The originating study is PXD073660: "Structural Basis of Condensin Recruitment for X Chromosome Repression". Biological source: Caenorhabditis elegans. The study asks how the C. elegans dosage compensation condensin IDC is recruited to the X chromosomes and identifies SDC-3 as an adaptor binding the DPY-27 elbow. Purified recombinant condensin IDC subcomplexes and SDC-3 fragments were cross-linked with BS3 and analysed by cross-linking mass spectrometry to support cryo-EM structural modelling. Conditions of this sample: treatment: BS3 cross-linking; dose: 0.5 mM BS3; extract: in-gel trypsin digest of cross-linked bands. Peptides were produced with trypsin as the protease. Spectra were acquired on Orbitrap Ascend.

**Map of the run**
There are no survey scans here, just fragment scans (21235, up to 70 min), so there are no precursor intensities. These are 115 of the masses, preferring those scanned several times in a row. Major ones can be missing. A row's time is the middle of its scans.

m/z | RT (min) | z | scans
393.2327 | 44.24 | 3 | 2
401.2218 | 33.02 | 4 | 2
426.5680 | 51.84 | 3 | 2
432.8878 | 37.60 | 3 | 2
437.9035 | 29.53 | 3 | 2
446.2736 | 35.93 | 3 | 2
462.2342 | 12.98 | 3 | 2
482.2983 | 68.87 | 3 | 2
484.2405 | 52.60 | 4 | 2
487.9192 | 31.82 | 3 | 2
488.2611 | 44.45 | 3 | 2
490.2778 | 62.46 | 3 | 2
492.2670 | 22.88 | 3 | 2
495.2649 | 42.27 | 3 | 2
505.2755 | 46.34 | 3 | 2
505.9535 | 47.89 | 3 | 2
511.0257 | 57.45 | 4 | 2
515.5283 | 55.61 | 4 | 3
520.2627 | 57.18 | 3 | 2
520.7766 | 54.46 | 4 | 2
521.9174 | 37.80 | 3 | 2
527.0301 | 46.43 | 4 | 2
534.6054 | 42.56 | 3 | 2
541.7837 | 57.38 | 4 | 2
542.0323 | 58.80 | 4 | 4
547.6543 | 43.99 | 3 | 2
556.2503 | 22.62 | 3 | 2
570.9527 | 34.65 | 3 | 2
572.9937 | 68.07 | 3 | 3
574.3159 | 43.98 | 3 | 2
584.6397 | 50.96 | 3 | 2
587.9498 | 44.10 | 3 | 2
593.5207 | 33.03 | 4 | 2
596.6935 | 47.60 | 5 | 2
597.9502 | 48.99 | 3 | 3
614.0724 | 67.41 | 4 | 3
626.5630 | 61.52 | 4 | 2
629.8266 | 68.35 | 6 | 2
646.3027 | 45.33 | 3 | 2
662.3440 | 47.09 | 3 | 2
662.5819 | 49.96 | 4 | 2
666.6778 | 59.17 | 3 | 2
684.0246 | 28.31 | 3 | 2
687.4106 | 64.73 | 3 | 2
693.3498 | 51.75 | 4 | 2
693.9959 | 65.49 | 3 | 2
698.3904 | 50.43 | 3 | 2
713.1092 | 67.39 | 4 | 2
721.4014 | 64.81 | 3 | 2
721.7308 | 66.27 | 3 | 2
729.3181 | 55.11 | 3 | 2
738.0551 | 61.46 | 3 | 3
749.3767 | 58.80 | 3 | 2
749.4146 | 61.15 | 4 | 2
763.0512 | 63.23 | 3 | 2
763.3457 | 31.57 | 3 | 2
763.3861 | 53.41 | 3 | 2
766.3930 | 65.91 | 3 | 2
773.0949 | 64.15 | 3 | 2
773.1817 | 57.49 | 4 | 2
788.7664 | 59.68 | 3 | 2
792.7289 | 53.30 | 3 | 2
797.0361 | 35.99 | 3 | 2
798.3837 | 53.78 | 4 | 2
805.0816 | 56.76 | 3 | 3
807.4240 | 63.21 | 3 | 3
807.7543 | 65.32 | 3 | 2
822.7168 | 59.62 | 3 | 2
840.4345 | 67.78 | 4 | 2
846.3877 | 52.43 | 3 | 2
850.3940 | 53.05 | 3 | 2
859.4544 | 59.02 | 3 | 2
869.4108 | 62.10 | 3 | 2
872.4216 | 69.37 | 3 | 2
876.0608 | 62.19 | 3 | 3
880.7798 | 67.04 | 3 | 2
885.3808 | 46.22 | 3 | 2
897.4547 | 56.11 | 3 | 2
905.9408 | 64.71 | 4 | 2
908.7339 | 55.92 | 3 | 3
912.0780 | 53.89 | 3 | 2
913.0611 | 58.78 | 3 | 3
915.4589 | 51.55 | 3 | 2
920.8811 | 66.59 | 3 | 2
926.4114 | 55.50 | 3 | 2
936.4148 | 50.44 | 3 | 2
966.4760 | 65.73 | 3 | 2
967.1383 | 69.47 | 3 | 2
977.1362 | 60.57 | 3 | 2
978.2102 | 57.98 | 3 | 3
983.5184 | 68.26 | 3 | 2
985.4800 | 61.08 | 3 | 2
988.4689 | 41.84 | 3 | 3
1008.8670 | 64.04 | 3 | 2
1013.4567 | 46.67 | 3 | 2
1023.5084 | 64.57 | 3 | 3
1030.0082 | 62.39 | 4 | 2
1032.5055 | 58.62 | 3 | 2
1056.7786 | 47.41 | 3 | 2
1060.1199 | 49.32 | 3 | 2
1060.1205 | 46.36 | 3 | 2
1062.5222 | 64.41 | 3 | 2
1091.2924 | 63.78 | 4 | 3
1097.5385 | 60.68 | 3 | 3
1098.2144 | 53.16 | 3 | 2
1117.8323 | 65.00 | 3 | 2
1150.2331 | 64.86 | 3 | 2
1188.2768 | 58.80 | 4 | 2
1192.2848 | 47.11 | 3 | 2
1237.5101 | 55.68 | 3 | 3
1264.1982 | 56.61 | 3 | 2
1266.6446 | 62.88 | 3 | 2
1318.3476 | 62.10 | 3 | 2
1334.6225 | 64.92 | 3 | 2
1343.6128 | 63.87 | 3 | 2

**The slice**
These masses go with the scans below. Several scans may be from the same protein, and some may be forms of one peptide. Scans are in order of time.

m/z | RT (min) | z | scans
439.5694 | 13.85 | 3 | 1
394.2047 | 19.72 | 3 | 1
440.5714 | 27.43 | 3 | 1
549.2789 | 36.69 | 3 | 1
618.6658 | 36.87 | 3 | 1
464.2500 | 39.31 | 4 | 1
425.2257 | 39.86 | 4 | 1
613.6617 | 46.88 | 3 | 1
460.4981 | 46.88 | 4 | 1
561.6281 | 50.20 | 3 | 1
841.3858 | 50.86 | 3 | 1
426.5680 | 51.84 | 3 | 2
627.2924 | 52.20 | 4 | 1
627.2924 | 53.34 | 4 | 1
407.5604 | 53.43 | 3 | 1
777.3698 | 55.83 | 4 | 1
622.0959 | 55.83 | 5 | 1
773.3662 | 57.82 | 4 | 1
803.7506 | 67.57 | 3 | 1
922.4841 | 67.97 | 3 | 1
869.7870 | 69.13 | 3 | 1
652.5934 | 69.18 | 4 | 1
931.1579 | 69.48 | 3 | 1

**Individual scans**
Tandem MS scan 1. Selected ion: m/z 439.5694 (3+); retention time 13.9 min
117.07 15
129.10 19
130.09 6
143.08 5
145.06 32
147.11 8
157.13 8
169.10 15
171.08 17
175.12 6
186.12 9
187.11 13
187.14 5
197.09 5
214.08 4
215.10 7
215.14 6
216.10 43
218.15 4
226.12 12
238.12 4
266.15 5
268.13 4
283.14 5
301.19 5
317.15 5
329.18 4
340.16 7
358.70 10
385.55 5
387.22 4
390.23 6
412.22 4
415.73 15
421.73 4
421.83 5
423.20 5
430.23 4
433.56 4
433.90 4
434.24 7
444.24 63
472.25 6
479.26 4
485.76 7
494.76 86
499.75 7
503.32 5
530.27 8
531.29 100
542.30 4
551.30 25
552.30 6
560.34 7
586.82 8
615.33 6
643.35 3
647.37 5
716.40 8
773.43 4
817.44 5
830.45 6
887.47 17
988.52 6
Fragment assignments: 175.12 is y1; 434.24 is y4; 531.29 is y5; 266.15 is y5++; 773.43 is y7; 387.22 is y7++; 830.45 is y8; 415.73 is y8++; 887.47 is y9; 444.24 is y9++; 988.52 is y10; 494.76 is y10++; 551.30 is y11++; 586.82 is y12++; 615.33 is y13++; 145.06 is b2; 216.10 is b3; 329.18 is b4; 430.23 is b5; 485.76 is y10-H2O++; 542.30 is y11-H2O++; 412.22 is b5-H2O; 117.07 is a2; 301.19 is a4; 433.56 is precursor-H2O+++; 187.14 is internal-LT-CO; 215.14 is internal-LT; 433.90 is precursor-H2O+++ isotope
Likeliest peptide: SGALTGGGK(+57.02)PTTGR
Conf.: moderate

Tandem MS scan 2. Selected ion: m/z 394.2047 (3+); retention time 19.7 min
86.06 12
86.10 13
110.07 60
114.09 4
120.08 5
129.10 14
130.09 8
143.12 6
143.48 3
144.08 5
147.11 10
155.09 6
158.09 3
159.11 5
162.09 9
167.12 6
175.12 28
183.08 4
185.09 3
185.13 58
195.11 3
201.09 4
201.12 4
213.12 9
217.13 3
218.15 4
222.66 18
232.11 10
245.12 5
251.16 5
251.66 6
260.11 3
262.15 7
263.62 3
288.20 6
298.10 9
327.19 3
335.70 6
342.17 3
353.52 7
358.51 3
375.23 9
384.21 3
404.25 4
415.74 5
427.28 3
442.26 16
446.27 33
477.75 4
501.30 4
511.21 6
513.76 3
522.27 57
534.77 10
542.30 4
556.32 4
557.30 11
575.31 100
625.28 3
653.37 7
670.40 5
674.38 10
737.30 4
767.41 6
Fragment assignments: 175.12 is y1; 222.66 is y3++; 670.40 is y5; 335.70 is y5++; 262.15 is y6+++; 442.26 is y7++; 522.27 is y8++; 298.10 is b2; 511.21 is b4; 737.30 is b6; 158.09 is y1-NH3; 427.28 is y3-NH3; 556.32 is y4-NH3; 653.37 is y5-NH3; 327.19 is y5-NH3++; 767.41 is y6-NH3; 384.21 is y6-NH3++; 513.76 is y8-NH3++; 86.10 is imm L/I; 110.07 is imm H
Likeliest peptide: HC(+57.02)VNPEIRR
Conf.: very high

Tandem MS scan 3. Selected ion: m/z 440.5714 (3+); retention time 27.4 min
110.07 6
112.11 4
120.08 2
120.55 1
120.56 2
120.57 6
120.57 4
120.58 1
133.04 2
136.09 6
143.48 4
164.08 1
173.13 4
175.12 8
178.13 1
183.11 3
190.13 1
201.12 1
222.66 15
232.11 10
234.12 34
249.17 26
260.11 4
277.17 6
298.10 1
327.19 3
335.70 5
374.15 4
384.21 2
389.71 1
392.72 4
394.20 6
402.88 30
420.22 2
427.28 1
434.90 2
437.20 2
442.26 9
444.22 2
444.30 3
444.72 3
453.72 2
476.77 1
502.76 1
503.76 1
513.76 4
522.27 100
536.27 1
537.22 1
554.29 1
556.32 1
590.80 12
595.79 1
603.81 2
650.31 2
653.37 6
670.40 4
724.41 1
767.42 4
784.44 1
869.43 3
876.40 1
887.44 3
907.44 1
Against scan 2, the neutral mass is about 139.10 Da heavier. The peaks in common include that scan's y1, y3++, y5, y5++, y7++ and y8++. Shifted by that mass: that scan's b2 to 437.20 (b3 here), b4 to 650.31 (b5 here), b6 to 876.40 (b7 here).
Fragment assignments: 175.12 is y1; 444.30 is y3; 222.66 is y3++; 670.40 is y5; 335.70 is y5++; 784.44 is y6; 392.72 is y6++; 442.26 is y7++; 522.27 is y8++; 590.80 is y9++; 394.20 is y9+++; 277.17 is b2; 437.20 is b3; 536.27 is b4; 650.31 is b5; 876.40 is b7; 427.28 is y3-NH3; 556.32 is y4-NH3; 653.37 is y5-NH3; 327.19 is y5-NH3++; 767.42 is y6-NH3; 384.21 is y6-NH3++; 513.76 is y8-NH3++; 112.11 is a1; 249.17 is a2; 434.90 is precursor-NH3+++; 232.11 is internal-C(+57.02)V-CO; 260.11 is internal-C(+57.02)V; 298.10 is internal-HC(+57.02); 374.15 is internal-C(+57.02)VN; 110.07 is imm H; 133.04 is imm C(cam)
Likeliest peptide: (+26.02)-IHC(+57.02)VNPEIRR
Conf.: high

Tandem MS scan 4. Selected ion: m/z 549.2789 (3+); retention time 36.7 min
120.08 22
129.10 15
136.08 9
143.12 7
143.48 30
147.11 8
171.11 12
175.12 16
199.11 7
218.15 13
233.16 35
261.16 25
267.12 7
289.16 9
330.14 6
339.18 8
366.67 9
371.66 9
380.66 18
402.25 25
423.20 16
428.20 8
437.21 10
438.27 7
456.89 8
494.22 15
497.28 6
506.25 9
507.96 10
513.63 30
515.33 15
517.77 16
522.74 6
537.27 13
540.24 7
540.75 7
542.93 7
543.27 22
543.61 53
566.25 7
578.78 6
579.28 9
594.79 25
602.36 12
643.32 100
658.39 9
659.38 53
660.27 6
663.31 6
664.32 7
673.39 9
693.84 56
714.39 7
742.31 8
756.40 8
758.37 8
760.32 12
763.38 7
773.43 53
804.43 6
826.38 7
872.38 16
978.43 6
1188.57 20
Fragment assignments: 175.12 is y1; 289.16 is y2; 402.25 is y3; 515.33 is y4; 602.36 is y5; 659.38 is y6; 773.43 is y7; 330.14 is b4++; 760.32 is b5; 380.66 is b5++; 437.21 is b6++; 494.22 is b7++; 522.74 is b8++; 566.25 is b9++; 756.40 is y7-NH3; 742.31 is b5-H2O; 371.66 is b5-H2O++; 428.20 is b6-H2O++; 543.27 is precursor-H2O+++; 543.61 is precursor-NH3+++; 136.08 is imm Y
Likeliest peptide: (+42.01)-HRYC(+57.02)TLNGSILNR
Conf.: moderate

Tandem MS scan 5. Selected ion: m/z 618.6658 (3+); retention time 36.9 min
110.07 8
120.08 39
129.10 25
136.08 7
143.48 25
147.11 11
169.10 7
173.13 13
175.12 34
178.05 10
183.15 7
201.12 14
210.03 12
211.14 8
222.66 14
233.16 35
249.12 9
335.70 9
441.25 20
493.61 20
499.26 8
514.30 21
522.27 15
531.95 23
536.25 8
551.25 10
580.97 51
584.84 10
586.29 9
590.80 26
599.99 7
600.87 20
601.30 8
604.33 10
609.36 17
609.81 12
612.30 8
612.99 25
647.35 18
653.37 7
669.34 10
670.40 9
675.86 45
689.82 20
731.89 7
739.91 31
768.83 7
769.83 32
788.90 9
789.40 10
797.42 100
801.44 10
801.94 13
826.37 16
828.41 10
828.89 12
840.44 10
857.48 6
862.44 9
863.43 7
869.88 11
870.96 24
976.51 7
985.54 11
Relative to scan 2, this peptide measures about 673.38 Da heavier. The peaks in common include that scan's y1, y3++, y5, y5++ and y8++.
Fragment assignments: 175.12 is y1; 222.66 is y3++; 670.40 is y5; 335.70 is y5++; 522.27 is y8++; 590.80 is y9++; 647.35 is y10++; 739.91 is y11++; 493.61 is y11+++; 797.42 is y12++; 531.95 is y12+++; 870.96 is y13++; 580.97 is y13+++; 840.44 is b13++; 653.37 is y5-NH3; 788.90 is y12-NH3++; 862.44 is y13-NH3++; 233.16 is a2; 612.99 is precursor-NH3+++; 110.07 is imm H; 120.08 is imm F; 789.40 is y12-NH3++ isotope
Likeliest peptide: LFDK(+57.02)IHC(+57.02)VNPEIRR
Conf.: moderate

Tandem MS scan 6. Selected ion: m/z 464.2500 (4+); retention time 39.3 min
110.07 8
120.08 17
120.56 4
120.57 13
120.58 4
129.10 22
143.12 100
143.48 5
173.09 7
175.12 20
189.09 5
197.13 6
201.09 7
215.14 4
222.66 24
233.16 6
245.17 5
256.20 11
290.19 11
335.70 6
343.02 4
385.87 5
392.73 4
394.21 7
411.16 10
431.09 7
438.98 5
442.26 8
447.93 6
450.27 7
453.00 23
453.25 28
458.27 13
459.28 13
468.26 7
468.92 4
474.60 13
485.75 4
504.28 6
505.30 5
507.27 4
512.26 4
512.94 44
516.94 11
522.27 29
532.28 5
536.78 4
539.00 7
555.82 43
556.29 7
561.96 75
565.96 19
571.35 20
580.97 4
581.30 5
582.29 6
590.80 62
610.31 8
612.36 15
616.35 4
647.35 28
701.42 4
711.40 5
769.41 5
Fragment assignments: 175.12 is y1; 222.66 is y3++; 335.70 is y5++; 392.73 is y6++; 442.26 is y7++; 522.27 is y8++; 590.80 is y9++; 394.21 is y9+++; 647.35 is y10++; 711.40 is y11++; 474.60 is y11+++; 512.94 is y12+++; 561.96 is y13+++; 582.29 is y9-NH3++; 143.12 is a1; 290.19 is a2; 504.28 is internal-FDKI; 110.07 is imm H; 120.08 is imm F
Likeliest peptide: (+57.02)-LFDKIHC(+57.02)VNPEIRR
Conf.: low
Next best: LFD(+57.02)KIHC(+57.02)VNPEIRR [very low]; LFDK(+57.02)IHC(+57.02)VNPEIRR [very low]
The site of the modification is ambiguous.

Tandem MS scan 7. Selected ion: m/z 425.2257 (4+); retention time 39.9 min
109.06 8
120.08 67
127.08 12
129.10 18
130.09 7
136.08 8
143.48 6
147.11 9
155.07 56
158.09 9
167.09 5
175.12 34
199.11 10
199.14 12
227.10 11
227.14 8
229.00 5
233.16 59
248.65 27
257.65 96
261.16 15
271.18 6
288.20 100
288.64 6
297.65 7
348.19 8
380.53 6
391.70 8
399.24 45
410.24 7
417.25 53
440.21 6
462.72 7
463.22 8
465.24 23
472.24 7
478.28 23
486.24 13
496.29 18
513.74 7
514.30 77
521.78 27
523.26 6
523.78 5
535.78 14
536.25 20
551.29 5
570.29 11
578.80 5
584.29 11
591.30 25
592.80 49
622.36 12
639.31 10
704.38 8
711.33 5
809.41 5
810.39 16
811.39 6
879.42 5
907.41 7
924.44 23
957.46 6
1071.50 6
Fragment assignments: 175.12 is y1; 288.20 is y2; 417.25 is y3; 514.30 is y4; 257.65 is y4++; 261.16 is b2; 486.24 is b7++; 535.78 is b8++; 592.80 is b9++; 158.09 is y1-NH3; 271.18 is y2-NH3; 399.24 is y3-H2O; 496.29 is y4-H2O; 248.65 is y4-H2O++; 584.29 is b9-NH3++; 233.16 is a2; 348.19 is a3; 199.11 is internal-PE-CO; 227.10 is internal-PE; 440.21 is internal-VNPE; 551.29 is internal-DKIH(+57.02); 120.08 is imm F
Likeliest peptide: LFDKIH(+57.02)C(+57.02)VNPEIR
Conf.: very low
Next best: LFDK(+57.02)IHC(+57.02)VNPEIR [very low]; (+57.02)-LFDKIHC(+57.02)VNPEIR [very low]; LFD(+57.02)KIHC(+57.02)VNPEIR [very low]
The site of the modification is ambiguous.

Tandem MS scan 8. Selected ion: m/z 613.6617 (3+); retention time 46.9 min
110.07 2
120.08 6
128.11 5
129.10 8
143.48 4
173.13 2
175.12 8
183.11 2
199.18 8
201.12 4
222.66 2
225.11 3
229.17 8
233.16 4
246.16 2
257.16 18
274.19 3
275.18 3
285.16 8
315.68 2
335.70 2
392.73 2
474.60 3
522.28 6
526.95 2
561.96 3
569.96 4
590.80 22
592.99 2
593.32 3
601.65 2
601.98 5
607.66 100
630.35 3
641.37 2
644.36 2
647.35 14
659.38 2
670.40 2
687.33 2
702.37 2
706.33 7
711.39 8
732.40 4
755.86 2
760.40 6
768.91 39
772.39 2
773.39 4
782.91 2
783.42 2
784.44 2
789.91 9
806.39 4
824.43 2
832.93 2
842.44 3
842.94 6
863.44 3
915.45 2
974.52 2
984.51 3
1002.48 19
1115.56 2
Relative to scan 2, this peptide measures about 658.37 Da heavier. Recurring here: that scan's y1, y3++, y5, y5++ and y8++.
Fragment assignments: 175.12 is y1; 222.66 is y3++; 670.40 is y5; 335.70 is y5++; 784.44 is y6; 392.73 is y6++; 522.28 is y8++; 590.80 is y9++; 647.35 is y10++; 711.39 is y11++; 474.60 is y11+++; 768.91 is y12++; 842.44 is y13++; 561.96 is y13+++; 659.38 is b5; 832.93 is b13++; 760.40 is y12-NH3++; 285.16 is b2-H2O; 641.37 is b5-H2O; 128.11 is a1; 275.18 is a2; 607.66 is precursor-H2O+++; 110.07 is imm H; 120.08 is imm F; 842.94 is y13++ isotope
Likeliest peptide: (+42.01)-LFDKIHC(+57.02)VNPEIRR
Conf.: moderate

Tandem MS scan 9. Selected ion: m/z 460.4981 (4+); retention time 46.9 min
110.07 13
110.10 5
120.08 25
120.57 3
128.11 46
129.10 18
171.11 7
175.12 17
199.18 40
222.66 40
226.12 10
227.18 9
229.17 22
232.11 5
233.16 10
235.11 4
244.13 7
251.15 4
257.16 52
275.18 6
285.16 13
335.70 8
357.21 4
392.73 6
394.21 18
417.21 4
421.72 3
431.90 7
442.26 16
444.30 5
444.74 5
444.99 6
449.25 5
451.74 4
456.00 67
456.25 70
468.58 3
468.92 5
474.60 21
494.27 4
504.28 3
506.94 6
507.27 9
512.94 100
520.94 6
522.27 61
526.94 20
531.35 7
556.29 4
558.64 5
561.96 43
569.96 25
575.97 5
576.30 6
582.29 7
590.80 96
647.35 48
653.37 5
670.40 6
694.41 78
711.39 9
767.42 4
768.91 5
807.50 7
Compared with scan 2, the neutral mass is about 658.37 Da heavier. Recurring here: that scan's y1, y3++, y5, y5++, y7++ and y8++.
Fragment assignments: 175.12 is y1; 444.30 is y3; 222.66 is y3++; 670.40 is y5; 335.70 is y5++; 392.73 is y6++; 442.26 is y7++; 522.27 is y8++; 590.80 is y9++; 394.21 is y9+++; 647.35 is y10++; 431.90 is y10+++; 711.39 is y11++; 474.60 is y11+++; 768.91 is y12++; 512.94 is y12+++; 561.96 is y13+++; 421.72 is y13++++; 653.37 is y5-NH3; 767.42 is y6-NH3; 582.29 is y9-NH3++; 285.16 is b2-H2O; 128.11 is a1; 275.18 is a2; 456.00 is precursor-H2O++++; 456.25 is precursor-NH3++++; 244.13 is internal-DK; 251.15 is internal-IH; 357.21 is internal-DKI; 494.27 is internal-DKIH; 504.28 is internal-FDKI; 110.07 is imm H; 120.08 is imm F
Likeliest peptide: (+42.01)-LFDKIHC(+57.02)VNPEIRR
Conf.: moderate

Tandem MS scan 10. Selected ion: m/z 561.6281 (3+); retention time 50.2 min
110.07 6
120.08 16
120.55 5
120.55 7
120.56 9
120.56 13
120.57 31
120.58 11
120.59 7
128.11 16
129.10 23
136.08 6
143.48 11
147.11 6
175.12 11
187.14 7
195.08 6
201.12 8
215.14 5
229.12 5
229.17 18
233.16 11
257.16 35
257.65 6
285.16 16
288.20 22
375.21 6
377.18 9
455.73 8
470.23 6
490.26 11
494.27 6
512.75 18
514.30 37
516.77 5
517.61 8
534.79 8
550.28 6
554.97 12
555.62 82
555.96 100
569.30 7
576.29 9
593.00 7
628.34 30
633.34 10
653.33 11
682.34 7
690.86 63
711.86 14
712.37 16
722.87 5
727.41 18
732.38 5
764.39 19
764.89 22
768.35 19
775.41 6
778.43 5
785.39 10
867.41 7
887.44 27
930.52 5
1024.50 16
Fragment assignments: 175.12 is y1; 288.20 is y2; 514.30 is y4; 257.65 is y4++; 628.34 is y5; 727.41 is y6; 887.44 is y7; 1024.50 is y8; 512.75 is y8++; 569.30 is y9++; 633.34 is y10++; 690.86 is y11++; 764.39 is y12++; 682.34 is y11-NH3++; 285.16 is b2-H2O; 778.43 is b6-H2O; 576.29 is b9-H2O++; 128.11 is a1; 555.62 is precursor-H2O+++; 494.27 is internal-DKIH; 110.07 is imm H; 120.08 is imm F; 555.96 is precursor-H2O+++ isotope; 764.89 is y12++ isotope
Likeliest peptide: (+42.01)-LFDKIHC(+57.02)VNPEIR
Conf.: high

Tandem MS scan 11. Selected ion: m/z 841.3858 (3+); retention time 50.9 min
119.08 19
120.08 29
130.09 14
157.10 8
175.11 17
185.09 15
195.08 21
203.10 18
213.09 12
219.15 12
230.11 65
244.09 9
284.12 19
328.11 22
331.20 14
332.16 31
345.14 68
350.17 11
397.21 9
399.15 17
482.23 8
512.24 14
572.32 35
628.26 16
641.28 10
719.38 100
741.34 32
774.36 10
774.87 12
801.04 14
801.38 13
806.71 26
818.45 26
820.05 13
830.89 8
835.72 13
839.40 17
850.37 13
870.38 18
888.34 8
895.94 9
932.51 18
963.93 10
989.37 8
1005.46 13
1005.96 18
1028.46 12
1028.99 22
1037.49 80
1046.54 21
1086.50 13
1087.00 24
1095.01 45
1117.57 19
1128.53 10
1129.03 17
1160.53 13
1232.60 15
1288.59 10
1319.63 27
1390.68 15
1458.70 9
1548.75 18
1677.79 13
Fragment assignments: 482.23 is y4; 888.34 is y8; 963.93 is y17++; 1087.00 is y19++; 1160.53 is y20++; 203.10 is b2; 350.17 is b3; 130.09 is y1-NH3; 331.20 is y3-CH4SO; 1028.46 is y18-H2O++; 1128.53 is y20-CH4SO++; 185.09 is b2-H2O; 332.16 is b3-H2O; 175.11 is a2; 820.05 is precursor-CH4SO+++; 835.72 is precursor-NH3+++; 120.08 is imm F; 1129.03 is y20-CH4SO++ isotope
Likeliest peptide: TTFVFLDHLKDTDTSGM(+15.99)DSTM(+15.99)K
Conf.: high

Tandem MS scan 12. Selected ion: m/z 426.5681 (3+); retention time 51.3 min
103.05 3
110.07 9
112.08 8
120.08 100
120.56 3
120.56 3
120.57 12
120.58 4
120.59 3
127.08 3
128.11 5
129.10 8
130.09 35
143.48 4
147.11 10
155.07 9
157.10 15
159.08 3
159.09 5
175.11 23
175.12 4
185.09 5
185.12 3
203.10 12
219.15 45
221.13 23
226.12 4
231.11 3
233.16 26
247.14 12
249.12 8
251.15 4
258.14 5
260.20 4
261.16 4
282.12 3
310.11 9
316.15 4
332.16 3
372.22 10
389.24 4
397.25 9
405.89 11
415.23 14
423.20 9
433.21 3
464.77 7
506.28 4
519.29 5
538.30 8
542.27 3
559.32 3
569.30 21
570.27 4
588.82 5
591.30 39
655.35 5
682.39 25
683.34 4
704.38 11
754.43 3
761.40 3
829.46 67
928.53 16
Compared with scan 11, this peptide measures about 1244.45 Da lighter. Shared peaks include scan 11's b2. Moved by the same mass, divided by the ion's charge: that scan's y19++ to 464.77 (y7++ here), y20++ to 538.30 (y8++ here).
Fragment assignments: 147.11 is y1; 260.20 is y2; 397.25 is y3; 569.30 is y4; 682.39 is y5; 829.46 is y6; 415.23 is y6++; 928.53 is y7; 464.77 is y7++; 538.30 is y8++; 588.82 is y9++; 203.10 is b2; 129.10 is y1-H2O; 130.09 is y1-NH3; 185.09 is b2-H2O; 332.16 is b3-H2O; 175.11 is a2; 219.15 is internal-FV-CO; 221.13 is internal-TF-CO; 231.11 is internal-TF-H2O; 233.16 is internal-FL-CO; 247.14 is internal-FV; 249.12 is internal-TF; 251.15 is internal-HL; 261.16 is internal-FL; 282.12 is internal-D(+57.02)H-CO; 310.11 is internal-D(+57.02)H; 423.20 is internal-LD(+57.02)H; 433.21 is internal-FLD(+57.02); 570.27 is internal-FLD(+57.02)H; 110.07 is imm H; 120.08 is imm F
Likeliest peptide: TTFVFLD(+57.02)HLK
Conf.: high
Next best: TTFVFLDH(+57.02)LK [very low]
The site of the modification is ambiguous.

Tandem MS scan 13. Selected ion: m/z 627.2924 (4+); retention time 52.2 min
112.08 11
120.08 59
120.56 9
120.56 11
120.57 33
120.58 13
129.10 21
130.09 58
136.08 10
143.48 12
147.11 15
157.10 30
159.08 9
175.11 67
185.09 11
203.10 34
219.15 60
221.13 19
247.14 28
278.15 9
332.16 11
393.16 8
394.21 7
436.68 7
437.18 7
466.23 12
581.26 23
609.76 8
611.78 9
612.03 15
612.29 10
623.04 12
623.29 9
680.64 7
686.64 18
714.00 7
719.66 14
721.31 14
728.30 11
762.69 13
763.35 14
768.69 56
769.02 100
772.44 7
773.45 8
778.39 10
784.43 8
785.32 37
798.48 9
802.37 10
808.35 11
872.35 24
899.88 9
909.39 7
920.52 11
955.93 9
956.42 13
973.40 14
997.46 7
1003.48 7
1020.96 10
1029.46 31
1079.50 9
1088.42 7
Against scan 11, this peptide measures about 16.00 Da lighter. Recurring here: that scan's b2. Shifted by that mass, divided by the ion's charge: that scan's y4 to 466.23, y8 to 872.35, y17++ to 955.93.
Fragment assignments: 147.11 is y1; 278.15 is y2; 466.23 is y4; 581.26 is y5; 728.30 is y6; 785.32 is y7; 393.16 is y7++; 872.35 is y8; 436.68 is y8++; 973.40 is y9; 1088.42 is y10; 955.93 is y17++; 1029.46 is y18++; 686.64 is y18+++; 719.66 is y19+++; 768.69 is y20+++; 802.37 is y21+++; 203.10 is b2; 1020.96 is b18++; 129.10 is y1-H2O; 130.09 is y1-NH3; 721.31 is y7-CH4SO; 808.35 is y8-CH4SO; 909.39 is y9-CH4SO; 997.46 is y18-CH4SO++; 185.09 is b2-H2O; 332.16 is b3-H2O; 175.11 is a2; 623.04 is precursor-NH3++++; 219.15 is internal-FV-CO; 247.14 is internal-FV; 394.21 is internal-FVF; 120.08 is imm F; 437.18 is y8++ isotope; 623.29 is precursor-NH3++++ isotope; 769.02 is y20+++ isotope; 956.42 is y17++ isotope
Likeliest peptide: TTFVFLDHLKDTDTSGM(+15.99)DSTMK
Conf.: very high

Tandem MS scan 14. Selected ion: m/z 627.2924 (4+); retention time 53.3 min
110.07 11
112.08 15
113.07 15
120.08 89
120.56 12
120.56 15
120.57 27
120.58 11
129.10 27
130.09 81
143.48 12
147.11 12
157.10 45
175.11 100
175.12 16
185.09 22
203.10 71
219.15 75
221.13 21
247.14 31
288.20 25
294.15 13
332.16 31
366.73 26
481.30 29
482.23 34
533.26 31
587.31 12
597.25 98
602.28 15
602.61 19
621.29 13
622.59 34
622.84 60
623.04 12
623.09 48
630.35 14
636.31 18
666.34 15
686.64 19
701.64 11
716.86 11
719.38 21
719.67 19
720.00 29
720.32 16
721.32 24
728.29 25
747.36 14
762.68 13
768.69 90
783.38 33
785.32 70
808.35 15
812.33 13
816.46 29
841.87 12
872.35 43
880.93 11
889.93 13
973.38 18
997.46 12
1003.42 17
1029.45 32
The same precursor as scan 13. A modification may sit on another residue here, which would move the fragments between the two sites. Shared peaks include that scan's b2, y1, y6, y7, y8, y18+++, y19+++ and y20+++.
Fragment assignments: 147.11 is y1; 294.15 is y2; 482.23 is y4; 597.25 is y5; 728.29 is y6; 785.32 is y7; 872.35 is y8; 841.87 is y15++; 686.64 is y18+++; 719.67 is y19+++; 768.69 is y20+++; 203.10 is b2; 889.93 is b16++; 129.10 is y1-H2O; 130.09 is y1-NH3; 533.26 is y5-CH4SO; 721.32 is y7-CH4SO; 808.35 is y8-CH4SO; 185.09 is b2-H2O; 332.16 is b3-H2O; 880.93 is b16-H2O++; 175.11 is a2; 623.04 is precursor-NH3++++; 219.15 is internal-FV-CO; 247.14 is internal-FV; 110.07 is imm H; 120.08 is imm F; 720.00 is y19+++ isotope
Likeliest peptide: TTFVFLDHLKDTDTSGMDSTM(+15.99)K
Conf.: very high

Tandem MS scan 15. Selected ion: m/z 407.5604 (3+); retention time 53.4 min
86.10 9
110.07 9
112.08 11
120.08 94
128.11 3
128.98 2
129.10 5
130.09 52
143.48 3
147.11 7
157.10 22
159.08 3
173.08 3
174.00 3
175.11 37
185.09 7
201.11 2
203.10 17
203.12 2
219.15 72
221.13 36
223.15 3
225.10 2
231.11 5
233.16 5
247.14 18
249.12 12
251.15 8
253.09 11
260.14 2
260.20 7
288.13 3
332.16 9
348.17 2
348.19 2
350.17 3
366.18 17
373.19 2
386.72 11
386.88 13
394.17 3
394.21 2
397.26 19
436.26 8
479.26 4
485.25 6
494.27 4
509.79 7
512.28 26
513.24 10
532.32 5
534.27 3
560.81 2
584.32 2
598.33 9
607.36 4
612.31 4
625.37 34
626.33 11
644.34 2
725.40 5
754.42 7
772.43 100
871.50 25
Relative to scan 12, this peptide measures about 57.02 Da lighter. The peaks in common include scan 12's b2, y1, y2 and y3. Moved by the same mass, divided by the ion's charge: that scan's y4 to 512.28, y5 to 625.37, y6 to 772.43, y6++ to 386.72, y7 to 871.50.
Fragment assignments: 147.11 is y1; 260.20 is y2; 397.26 is y3; 512.28 is y4; 625.37 is y5; 772.43 is y6; 386.72 is y6++; 871.50 is y7; 436.26 is y7++; 509.79 is y8++; 203.10 is b2; 350.17 is b3; 129.10 is y1-H2O; 130.09 is y1-NH3; 494.27 is y4-H2O; 607.36 is y5-H2O; 754.42 is y6-H2O; 185.09 is b2-H2O; 332.16 is b3-H2O; 175.11 is a2; 219.15 is internal-FV-CO; 221.13 is internal-TF-CO; 223.15 is internal-HL-CO; 225.10 is internal-DH-CO; 231.11 is internal-TF-H2O; 247.14 is internal-FV; 249.12 is internal-TF; 251.15 is internal-HL; 253.09 is internal-DH; 348.19 is internal-TFV; 366.18 is internal-LDH; 394.21 is internal-FVF; 479.26 is internal-LDHL; 513.24 is internal-FLDH; 86.10 is imm L/I; 110.07 is imm H; 120.08 is imm F
Likeliest peptide: TTFVFLDHLK
Conf.: very high

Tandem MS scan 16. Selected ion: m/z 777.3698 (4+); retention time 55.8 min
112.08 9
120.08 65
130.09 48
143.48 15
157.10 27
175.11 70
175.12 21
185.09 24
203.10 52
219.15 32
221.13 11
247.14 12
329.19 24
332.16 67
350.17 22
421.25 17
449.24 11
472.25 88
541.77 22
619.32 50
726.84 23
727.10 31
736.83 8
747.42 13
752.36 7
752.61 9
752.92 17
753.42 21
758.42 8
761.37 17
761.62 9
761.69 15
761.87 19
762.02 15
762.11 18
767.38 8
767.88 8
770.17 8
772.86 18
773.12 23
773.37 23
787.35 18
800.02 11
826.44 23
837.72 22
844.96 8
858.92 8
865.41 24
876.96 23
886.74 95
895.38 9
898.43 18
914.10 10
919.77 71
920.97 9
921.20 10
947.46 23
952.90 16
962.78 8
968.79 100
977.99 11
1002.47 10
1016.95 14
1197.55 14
Relative to scan 13, the neutral mass is about 600.31 Da heavier. Shared peaks include that scan's b2. Shifted by that mass, divided by the ion's charge: scan 13's y1 to 747.42 (y6 here), y8++ to 736.83 (y13++ here), y18+++ to 886.74 (y23+++ here), y19+++ to 919.77 (y24+++ here), y20+++ to 968.79 (y25+++ here).
Fragment assignments: 175.12 is y1; 472.25 is y4; 619.32 is y5; 747.42 is y6; 541.77 is y9++; 1197.55 is y10; 736.83 is y13++; 787.35 is y14++; 895.38 is y16++; 952.90 is y17++; 1016.95 is y18++; 800.02 is y21+++; 837.72 is y22+++; 886.74 is y23+++; 919.77 is y24+++; 968.79 is y25+++; 726.84 is y25++++; 1002.47 is y26+++; 203.10 is b2; 350.17 is b3; 449.24 is b4; 767.38 is b13++; 185.09 is b2-H2O; 332.16 is b3-H2O; 175.11 is a2; 421.25 is a4; 761.37 is precursor-CH4SO++++; 772.86 is precursor-H2O++++; 773.12 is precursor-NH3++++; 219.15 is internal-FV-CO; 247.14 is internal-FV; 120.08 is imm F; 727.10 is y25++++ isotope; 761.62 is precursor-CH4SO++++ isotope; 761.87 is precursor-CH4SO++++ 2nd isotope; 762.11 is precursor-CH4SO++++ 3rd isotope; 767.88 is b13++ isotope; 773.37 is precursor-NH3++++ isotope
Likeliest peptide: TTFVFLDHLKDTDTSGMDSTM(+15.99)KFPAER
Conf.: very high

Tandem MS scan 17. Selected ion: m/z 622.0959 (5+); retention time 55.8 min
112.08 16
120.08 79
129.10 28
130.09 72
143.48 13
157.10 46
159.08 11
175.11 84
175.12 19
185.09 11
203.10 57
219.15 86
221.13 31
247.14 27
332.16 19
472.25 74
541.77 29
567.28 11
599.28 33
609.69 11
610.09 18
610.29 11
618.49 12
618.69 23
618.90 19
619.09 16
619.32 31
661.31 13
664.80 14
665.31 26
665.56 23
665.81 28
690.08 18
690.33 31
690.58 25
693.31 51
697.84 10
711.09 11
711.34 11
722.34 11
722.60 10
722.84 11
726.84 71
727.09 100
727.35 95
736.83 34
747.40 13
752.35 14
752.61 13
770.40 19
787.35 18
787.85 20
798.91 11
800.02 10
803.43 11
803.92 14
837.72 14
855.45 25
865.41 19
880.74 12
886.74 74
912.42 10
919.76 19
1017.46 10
The same neutral mass as scan 16, at another charge and at about the same time. Shared peaks include scan 16's y5, y9++, y13++, y14++, y21+++, y22+++, y23+++ and y24+++.
Fragment assignments: 175.12 is y1; 472.25 is y4; 619.32 is y5; 541.77 is y9++; 599.28 is y10++; 664.80 is y11++; 693.31 is y12++; 736.83 is y13++; 787.35 is y14++; 800.02 is y21+++; 837.72 is y22+++; 886.74 is y23+++; 919.76 is y24+++; 203.10 is b2; 567.28 is y10-CH4SO++; 661.31 is y12-CH4SO++; 185.09 is b2-H2O; 332.16 is b3-H2O; 175.11 is a2; 618.49 is precursor-H2O^5; 618.69 is precursor-NH3^5; 120.08 is imm F; 618.90 is precursor-NH3^5 isotope; 619.09 is precursor-NH3^5 2nd isotope; 787.85 is y14++ isotope
Likeliest peptide: TTFVFLDHLKDTDTSGMDSTM(+15.99)KFPAER
Conf.: very high

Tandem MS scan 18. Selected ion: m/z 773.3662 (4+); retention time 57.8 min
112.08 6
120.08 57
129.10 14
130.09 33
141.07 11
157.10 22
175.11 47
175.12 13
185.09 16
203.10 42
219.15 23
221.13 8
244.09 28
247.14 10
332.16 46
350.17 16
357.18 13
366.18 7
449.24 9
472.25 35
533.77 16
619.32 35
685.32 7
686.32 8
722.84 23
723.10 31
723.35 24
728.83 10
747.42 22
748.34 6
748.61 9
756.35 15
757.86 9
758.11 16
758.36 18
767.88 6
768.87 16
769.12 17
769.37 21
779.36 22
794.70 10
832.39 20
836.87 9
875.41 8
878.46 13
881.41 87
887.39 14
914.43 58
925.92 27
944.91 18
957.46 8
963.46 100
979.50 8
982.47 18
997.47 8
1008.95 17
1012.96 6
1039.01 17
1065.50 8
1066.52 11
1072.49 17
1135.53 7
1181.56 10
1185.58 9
Compared with scan 17, this peptide measures about 16.01 Da lighter. Recurring here: scan 17's b2, y1, y4 and y5. Moved by the same mass, divided by the ion's charge: scan 17's y9++ to 533.77, y12++ to 685.32, y13++ to 728.83, y14++ to 779.36, y21+++ to 794.70.
Fragment assignments: 175.12 is y1; 472.25 is y4; 619.32 is y5; 747.42 is y6; 878.46 is y7; 979.50 is y8; 533.77 is y9++; 1181.56 is y10; 685.32 is y12++; 728.83 is y13++; 779.36 is y14++; 836.87 is y15++; 887.39 is y16++; 944.91 is y17++; 1008.95 is y18++; 1065.50 is y19++; 756.35 is y20+++; 794.70 is y21+++; 832.39 is y22+++; 881.41 is y23+++; 914.43 is y24+++; 963.46 is y25+++; 722.84 is y25++++; 203.10 is b2; 350.17 is b3; 449.24 is b4; 1012.96 is b18++; 185.09 is b2-H2O; 332.16 is b3-H2O; 175.11 is a2; 768.87 is precursor-H2O++++; 769.12 is precursor-NH3++++; 219.15 is internal-FV-CO; 247.14 is internal-FV; 366.18 is internal-LDH; 120.08 is imm F; 723.10 is y25++++ isotope; 723.35 is y25++++ 2nd isotope; 769.37 is precursor-NH3++++ isotope
Likeliest peptide: TTFVFLDHLKDTDTSGMDSTMKFPAER
Conf.: very high

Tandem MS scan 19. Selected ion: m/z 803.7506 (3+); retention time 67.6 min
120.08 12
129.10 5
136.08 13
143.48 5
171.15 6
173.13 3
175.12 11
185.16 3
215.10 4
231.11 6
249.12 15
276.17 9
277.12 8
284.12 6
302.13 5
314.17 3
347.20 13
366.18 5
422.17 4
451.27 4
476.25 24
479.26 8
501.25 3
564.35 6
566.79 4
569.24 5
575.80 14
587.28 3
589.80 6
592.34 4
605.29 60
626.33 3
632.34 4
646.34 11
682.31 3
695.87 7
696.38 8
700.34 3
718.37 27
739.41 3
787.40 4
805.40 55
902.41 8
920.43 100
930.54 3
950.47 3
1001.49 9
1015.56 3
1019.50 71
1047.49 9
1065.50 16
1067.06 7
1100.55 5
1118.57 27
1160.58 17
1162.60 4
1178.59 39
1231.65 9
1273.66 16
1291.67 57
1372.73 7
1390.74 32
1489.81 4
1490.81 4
Fragment assignments: 175.12 is y1; 276.17 is y2; 347.20 is y3; 476.25 is y4; 605.29 is y5; 718.37 is y6; 805.40 is y7; 920.43 is y8; 1019.50 is y9; 1118.57 is y10; 1231.65 is y11; 1067.06 is y18++; 277.12 is b2; 700.34 is b5; 950.47 is b7; 1065.50 is b8; 1178.59 is b9; 589.80 is b9++; 1291.67 is b10; 646.34 is b10++; 1390.74 is b11; 695.87 is b11++; 1489.81 is b12; 587.28 is y5-H2O; 787.40 is y7-H2O; 1001.49 is y9-H2O; 501.25 is y9-H2O++; 1100.55 is y10-H2O; 422.17 is b3-H2O; 569.24 is b4-H2O; 1047.49 is b8-H2O; 1160.58 is b9-H2O; 1273.66 is b10-H2O; 1372.73 is b11-H2O; 249.12 is a2; 215.10 is internal-VD; 284.12 is internal-VDS-H2O; 302.13 is internal-VDS; 314.17 is internal-VVD; 366.18 is internal-IHD; 479.26 is internal-LIHD; 120.08 is imm F; 136.08 is imm Y; 696.38 is b11++ isotope; 1490.81 is b12 isotope
Likeliest peptide: EFYFLIHDILVVDSLEEATR
Conf.: very high

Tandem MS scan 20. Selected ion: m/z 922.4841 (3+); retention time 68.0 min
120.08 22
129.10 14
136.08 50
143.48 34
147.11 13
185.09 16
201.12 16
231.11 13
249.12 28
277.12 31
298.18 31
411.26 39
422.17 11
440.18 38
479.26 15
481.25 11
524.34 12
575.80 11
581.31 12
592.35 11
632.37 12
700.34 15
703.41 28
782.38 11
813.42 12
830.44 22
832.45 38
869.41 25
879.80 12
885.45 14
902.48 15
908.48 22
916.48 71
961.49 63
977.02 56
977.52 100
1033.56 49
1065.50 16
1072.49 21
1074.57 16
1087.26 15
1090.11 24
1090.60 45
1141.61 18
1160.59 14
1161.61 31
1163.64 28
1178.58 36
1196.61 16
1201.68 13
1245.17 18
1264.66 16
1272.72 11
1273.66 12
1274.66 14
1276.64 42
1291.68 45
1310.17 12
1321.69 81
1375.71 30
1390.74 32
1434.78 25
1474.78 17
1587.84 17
Against scan 19, this peptide measures about 356.20 Da heavier. Recurring here: that scan's b2, b5, b8, b9, b10 and b11. Shifted by that mass: that scan's y2 to 632.37 (y5 here), y3 to 703.41 (y6 here), y4 to 832.45 (y7 here), y5 to 961.49 (y8 here), y6 to 1074.57 (y9 here).
Fragment assignments: 147.11 is y1; 632.37 is y5; 703.41 is y6; 832.45 is y7; 961.49 is y8; 481.25 is y8++; 1074.57 is y9; 1161.61 is y10; 581.31 is y10++; 1276.64 is y11; 1375.71 is y12; 1474.78 is y13; 1587.84 is y14; 908.48 is y16++; 977.02 is y17++; 1033.56 is y18++; 1090.11 is y19++; 1163.64 is y20++; 1245.17 is y21++; 830.44 is y21+++; 277.12 is b2; 440.18 is b3; 700.34 is b5; 813.42 is b6; 1065.50 is b8; 1178.58 is b9; 1291.68 is b10; 1390.74 is b11; 1310.17 is b22++; 129.10 is y1-H2O; 422.17 is b3-H2O; 1160.59 is b9-H2O; 1273.66 is b10-H2O; 249.12 is a2; 916.48 is precursor-H2O+++; 201.12 is internal-SL; 479.26 is internal-LIHD; 120.08 is imm F; 136.08 is imm Y; 977.52 is y17++ isotope; 1090.60 is y19++ isotope; 1274.66 is b10-H2O isotope
Likeliest peptide: EFYFLIHDILVVDSLEEATRIDK
Conf.: very high

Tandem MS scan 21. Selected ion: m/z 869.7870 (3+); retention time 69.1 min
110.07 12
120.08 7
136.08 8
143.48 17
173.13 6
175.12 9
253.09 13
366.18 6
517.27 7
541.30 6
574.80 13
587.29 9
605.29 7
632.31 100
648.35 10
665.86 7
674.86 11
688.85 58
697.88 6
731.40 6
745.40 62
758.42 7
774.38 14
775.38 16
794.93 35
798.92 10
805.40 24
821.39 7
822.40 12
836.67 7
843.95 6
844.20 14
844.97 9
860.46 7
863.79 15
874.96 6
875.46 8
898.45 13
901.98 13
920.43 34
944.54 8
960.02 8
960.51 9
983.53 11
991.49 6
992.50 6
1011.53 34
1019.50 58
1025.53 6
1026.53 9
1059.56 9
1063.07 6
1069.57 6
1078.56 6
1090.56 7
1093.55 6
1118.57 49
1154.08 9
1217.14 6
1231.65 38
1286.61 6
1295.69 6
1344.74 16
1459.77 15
Fragment assignments: 175.12 is y1; 605.29 is y5; 805.40 is y7; 920.43 is y8; 1019.50 is y9; 1118.57 is y10; 1231.65 is y11; 1344.74 is y12; 1459.77 is y13; 798.92 is y14++; 898.45 is b6; 1011.53 is b7; 574.80 is b8++; 632.31 is b9++; 688.85 is b10++; 745.40 is b11++; 794.93 is b12++; 901.98 is b14++; 1217.14 is b20++; 983.53 is a7; 863.79 is precursor-H2O+++; 253.09 is internal-HD; 366.18 is internal-IHD; 110.07 is imm H; 120.08 is imm F; 136.08 is imm Y
Likeliest peptide: (+42.01)-REFYFLIHDILVVDSLEEATR
Conf.: very low

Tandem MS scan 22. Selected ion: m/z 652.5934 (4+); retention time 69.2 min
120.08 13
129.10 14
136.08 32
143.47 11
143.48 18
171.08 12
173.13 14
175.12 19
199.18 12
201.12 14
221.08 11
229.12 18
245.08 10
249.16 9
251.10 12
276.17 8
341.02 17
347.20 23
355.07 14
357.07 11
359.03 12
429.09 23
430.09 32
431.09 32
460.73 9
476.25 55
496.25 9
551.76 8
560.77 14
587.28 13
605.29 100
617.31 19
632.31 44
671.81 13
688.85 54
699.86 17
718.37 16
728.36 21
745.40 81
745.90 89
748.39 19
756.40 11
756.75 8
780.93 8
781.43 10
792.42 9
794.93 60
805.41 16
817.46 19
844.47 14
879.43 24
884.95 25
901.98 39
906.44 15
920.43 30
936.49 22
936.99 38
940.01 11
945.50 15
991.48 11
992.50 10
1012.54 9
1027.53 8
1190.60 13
Fragment assignments: 175.12 is y1; 276.17 is y2; 347.20 is y3; 476.25 is y4; 605.29 is y5; 718.37 is y6; 805.41 is y7; 920.43 is y8; 632.31 is b9++; 688.85 is b10++; 745.40 is b11++; 794.93 is b12++; 844.47 is b13++; 901.98 is b14++; 945.50 is b15++; 587.28 is y5-H2O; 936.49 is b15-H2O++; 936.99 is b15-NH3++; 173.13 is internal-SL-CO; 201.12 is internal-SL; 229.12 is internal-DI; 120.08 is imm F; 136.08 is imm Y; 745.90 is b11++ isotope
Likeliest peptide: (+42.01)-REFYFLIHDILVVDSLEEATR
Conf.: very low

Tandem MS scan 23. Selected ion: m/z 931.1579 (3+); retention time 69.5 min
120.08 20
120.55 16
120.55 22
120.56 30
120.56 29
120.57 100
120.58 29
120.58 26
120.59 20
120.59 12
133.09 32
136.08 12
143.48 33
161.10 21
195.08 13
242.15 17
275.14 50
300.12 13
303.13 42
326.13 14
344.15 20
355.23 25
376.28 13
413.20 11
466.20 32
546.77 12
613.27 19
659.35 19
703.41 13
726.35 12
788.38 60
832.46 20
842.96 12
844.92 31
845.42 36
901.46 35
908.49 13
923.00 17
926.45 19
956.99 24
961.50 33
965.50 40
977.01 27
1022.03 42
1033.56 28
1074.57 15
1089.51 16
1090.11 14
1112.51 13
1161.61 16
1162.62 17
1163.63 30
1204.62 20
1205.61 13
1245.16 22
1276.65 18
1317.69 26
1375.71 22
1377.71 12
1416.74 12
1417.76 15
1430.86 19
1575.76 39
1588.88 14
Relative to scan 20, this peptide measures about 26.02 Da heavier. Shared peaks include scan 20's y11, y12, y16++, y17++, y18++, y19++, y20++ and y21++. Moved by the same mass: that scan's b2 to 303.13, b3 to 466.20, b5 to 726.35, b9 to 1204.62, b10 to 1317.69.
Fragment assignments: 703.41 is y6; 832.46 is y7; 961.50 is y8; 1074.57 is y9; 1161.61 is y10; 1276.65 is y11; 1375.71 is y12; 908.49 is y16++; 977.01 is y17++; 1033.56 is y18++; 1090.11 is y19++; 1163.63 is y20++; 1245.16 is y21++; 303.13 is b2; 466.20 is b3; 613.27 is b4; 726.35 is b5; 1204.62 is b9; 1317.69 is b10; 659.35 is b10++; 1416.74 is b11; 275.14 is a2; 120.08 is imm F; 136.08 is imm Y; 1162.62 is y10 isotope
Likeliest peptide: (+26.02)-EFYFLIHDILVVDSLEEATRIDK
Conf.: high

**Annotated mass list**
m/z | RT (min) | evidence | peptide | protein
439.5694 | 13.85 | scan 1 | SGALTGGGK(+57.02)PTTGR (uncertain) | dpy-27, if the peptide is right
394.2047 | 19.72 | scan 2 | HC(+57.02)VNPEIRR | dpy-27
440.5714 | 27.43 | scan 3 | (+26.02)-IHC(+57.02)VNPEIRR | dpy-27
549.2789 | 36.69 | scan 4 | (+42.01)-HRYC(+57.02)TLNGSILNR (uncertain) | dpy-27, if the peptide is right
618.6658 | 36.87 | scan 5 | LFDK(+57.02)IHC(+57.02)VNPEIRR (uncertain) | dpy-27, if the peptide is right
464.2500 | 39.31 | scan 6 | (+57.02)-LFDKIHC(+57.02)VNPEIRR (only a guess) | dpy-27, if the peptide is right
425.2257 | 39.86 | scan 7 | LFDKIH(+57.02)C(+57.02)VNPEIR (only a guess) | dpy-27, if the peptide is right
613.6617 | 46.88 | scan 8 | (+42.01)-LFDKIHC(+57.02)VNPEIRR (uncertain) | dpy-27, if the peptide is right
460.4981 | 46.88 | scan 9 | (+42.01)-LFDKIHC(+57.02)VNPEIRR (uncertain) | dpy-27, if the peptide is right
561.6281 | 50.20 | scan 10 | (+42.01)-LFDKIHC(+57.02)VNPEIR | dpy-27
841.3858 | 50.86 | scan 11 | TTFVFLDHLKDTDTSGM(+15.99)DSTM(+15.99)K | dpy-27
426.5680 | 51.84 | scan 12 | TTFVFLD(+57.02)HLK (site uncertain) | dpy-27
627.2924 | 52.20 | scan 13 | TTFVFLDHLKDTDTSGM(+15.99)DSTMK | dpy-27
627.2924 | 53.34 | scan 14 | TTFVFLDHLKDTDTSGMDSTM(+15.99)K | dpy-27
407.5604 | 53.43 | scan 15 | TTFVFLDHLK | dpy-27
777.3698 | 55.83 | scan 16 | TTFVFLDHLKDTDTSGMDSTM(+15.99)KFPAER | dpy-27
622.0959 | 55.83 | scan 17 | TTFVFLDHLKDTDTSGMDSTM(+15.99)KFPAER | dpy-27
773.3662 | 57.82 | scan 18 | TTFVFLDHLKDTDTSGMDSTMKFPAER | dpy-27
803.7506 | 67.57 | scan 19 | EFYFLIHDILVVDSLEEATR | dpy-27
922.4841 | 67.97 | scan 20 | EFYFLIHDILVVDSLEEATRIDK | dpy-27
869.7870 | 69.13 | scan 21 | (+42.01)-REFYFLIHDILVVDSLEEATR (only a guess) | dpy-27, if the peptide is right
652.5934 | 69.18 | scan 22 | (+42.01)-REFYFLIHDILVVDSLEEATR (only a guess) | dpy-27, if the peptide is right
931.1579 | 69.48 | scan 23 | (+26.02)-EFYFLIHDILVVDSLEEATRIDK | dpy-27

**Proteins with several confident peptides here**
- Scans 2, 3, 10, 11, 12, 13, 14, 15, 16, 17, 18, 19, 20 and 23: 8 peptides of Chromosome condensation protein dpy-27 (dpy-27, P48996). These scans cover residues 675-738 of its 1469 residues. Scans 1, 4, 5, 6, 7, 8, 9, 21 and 22 may belong here too.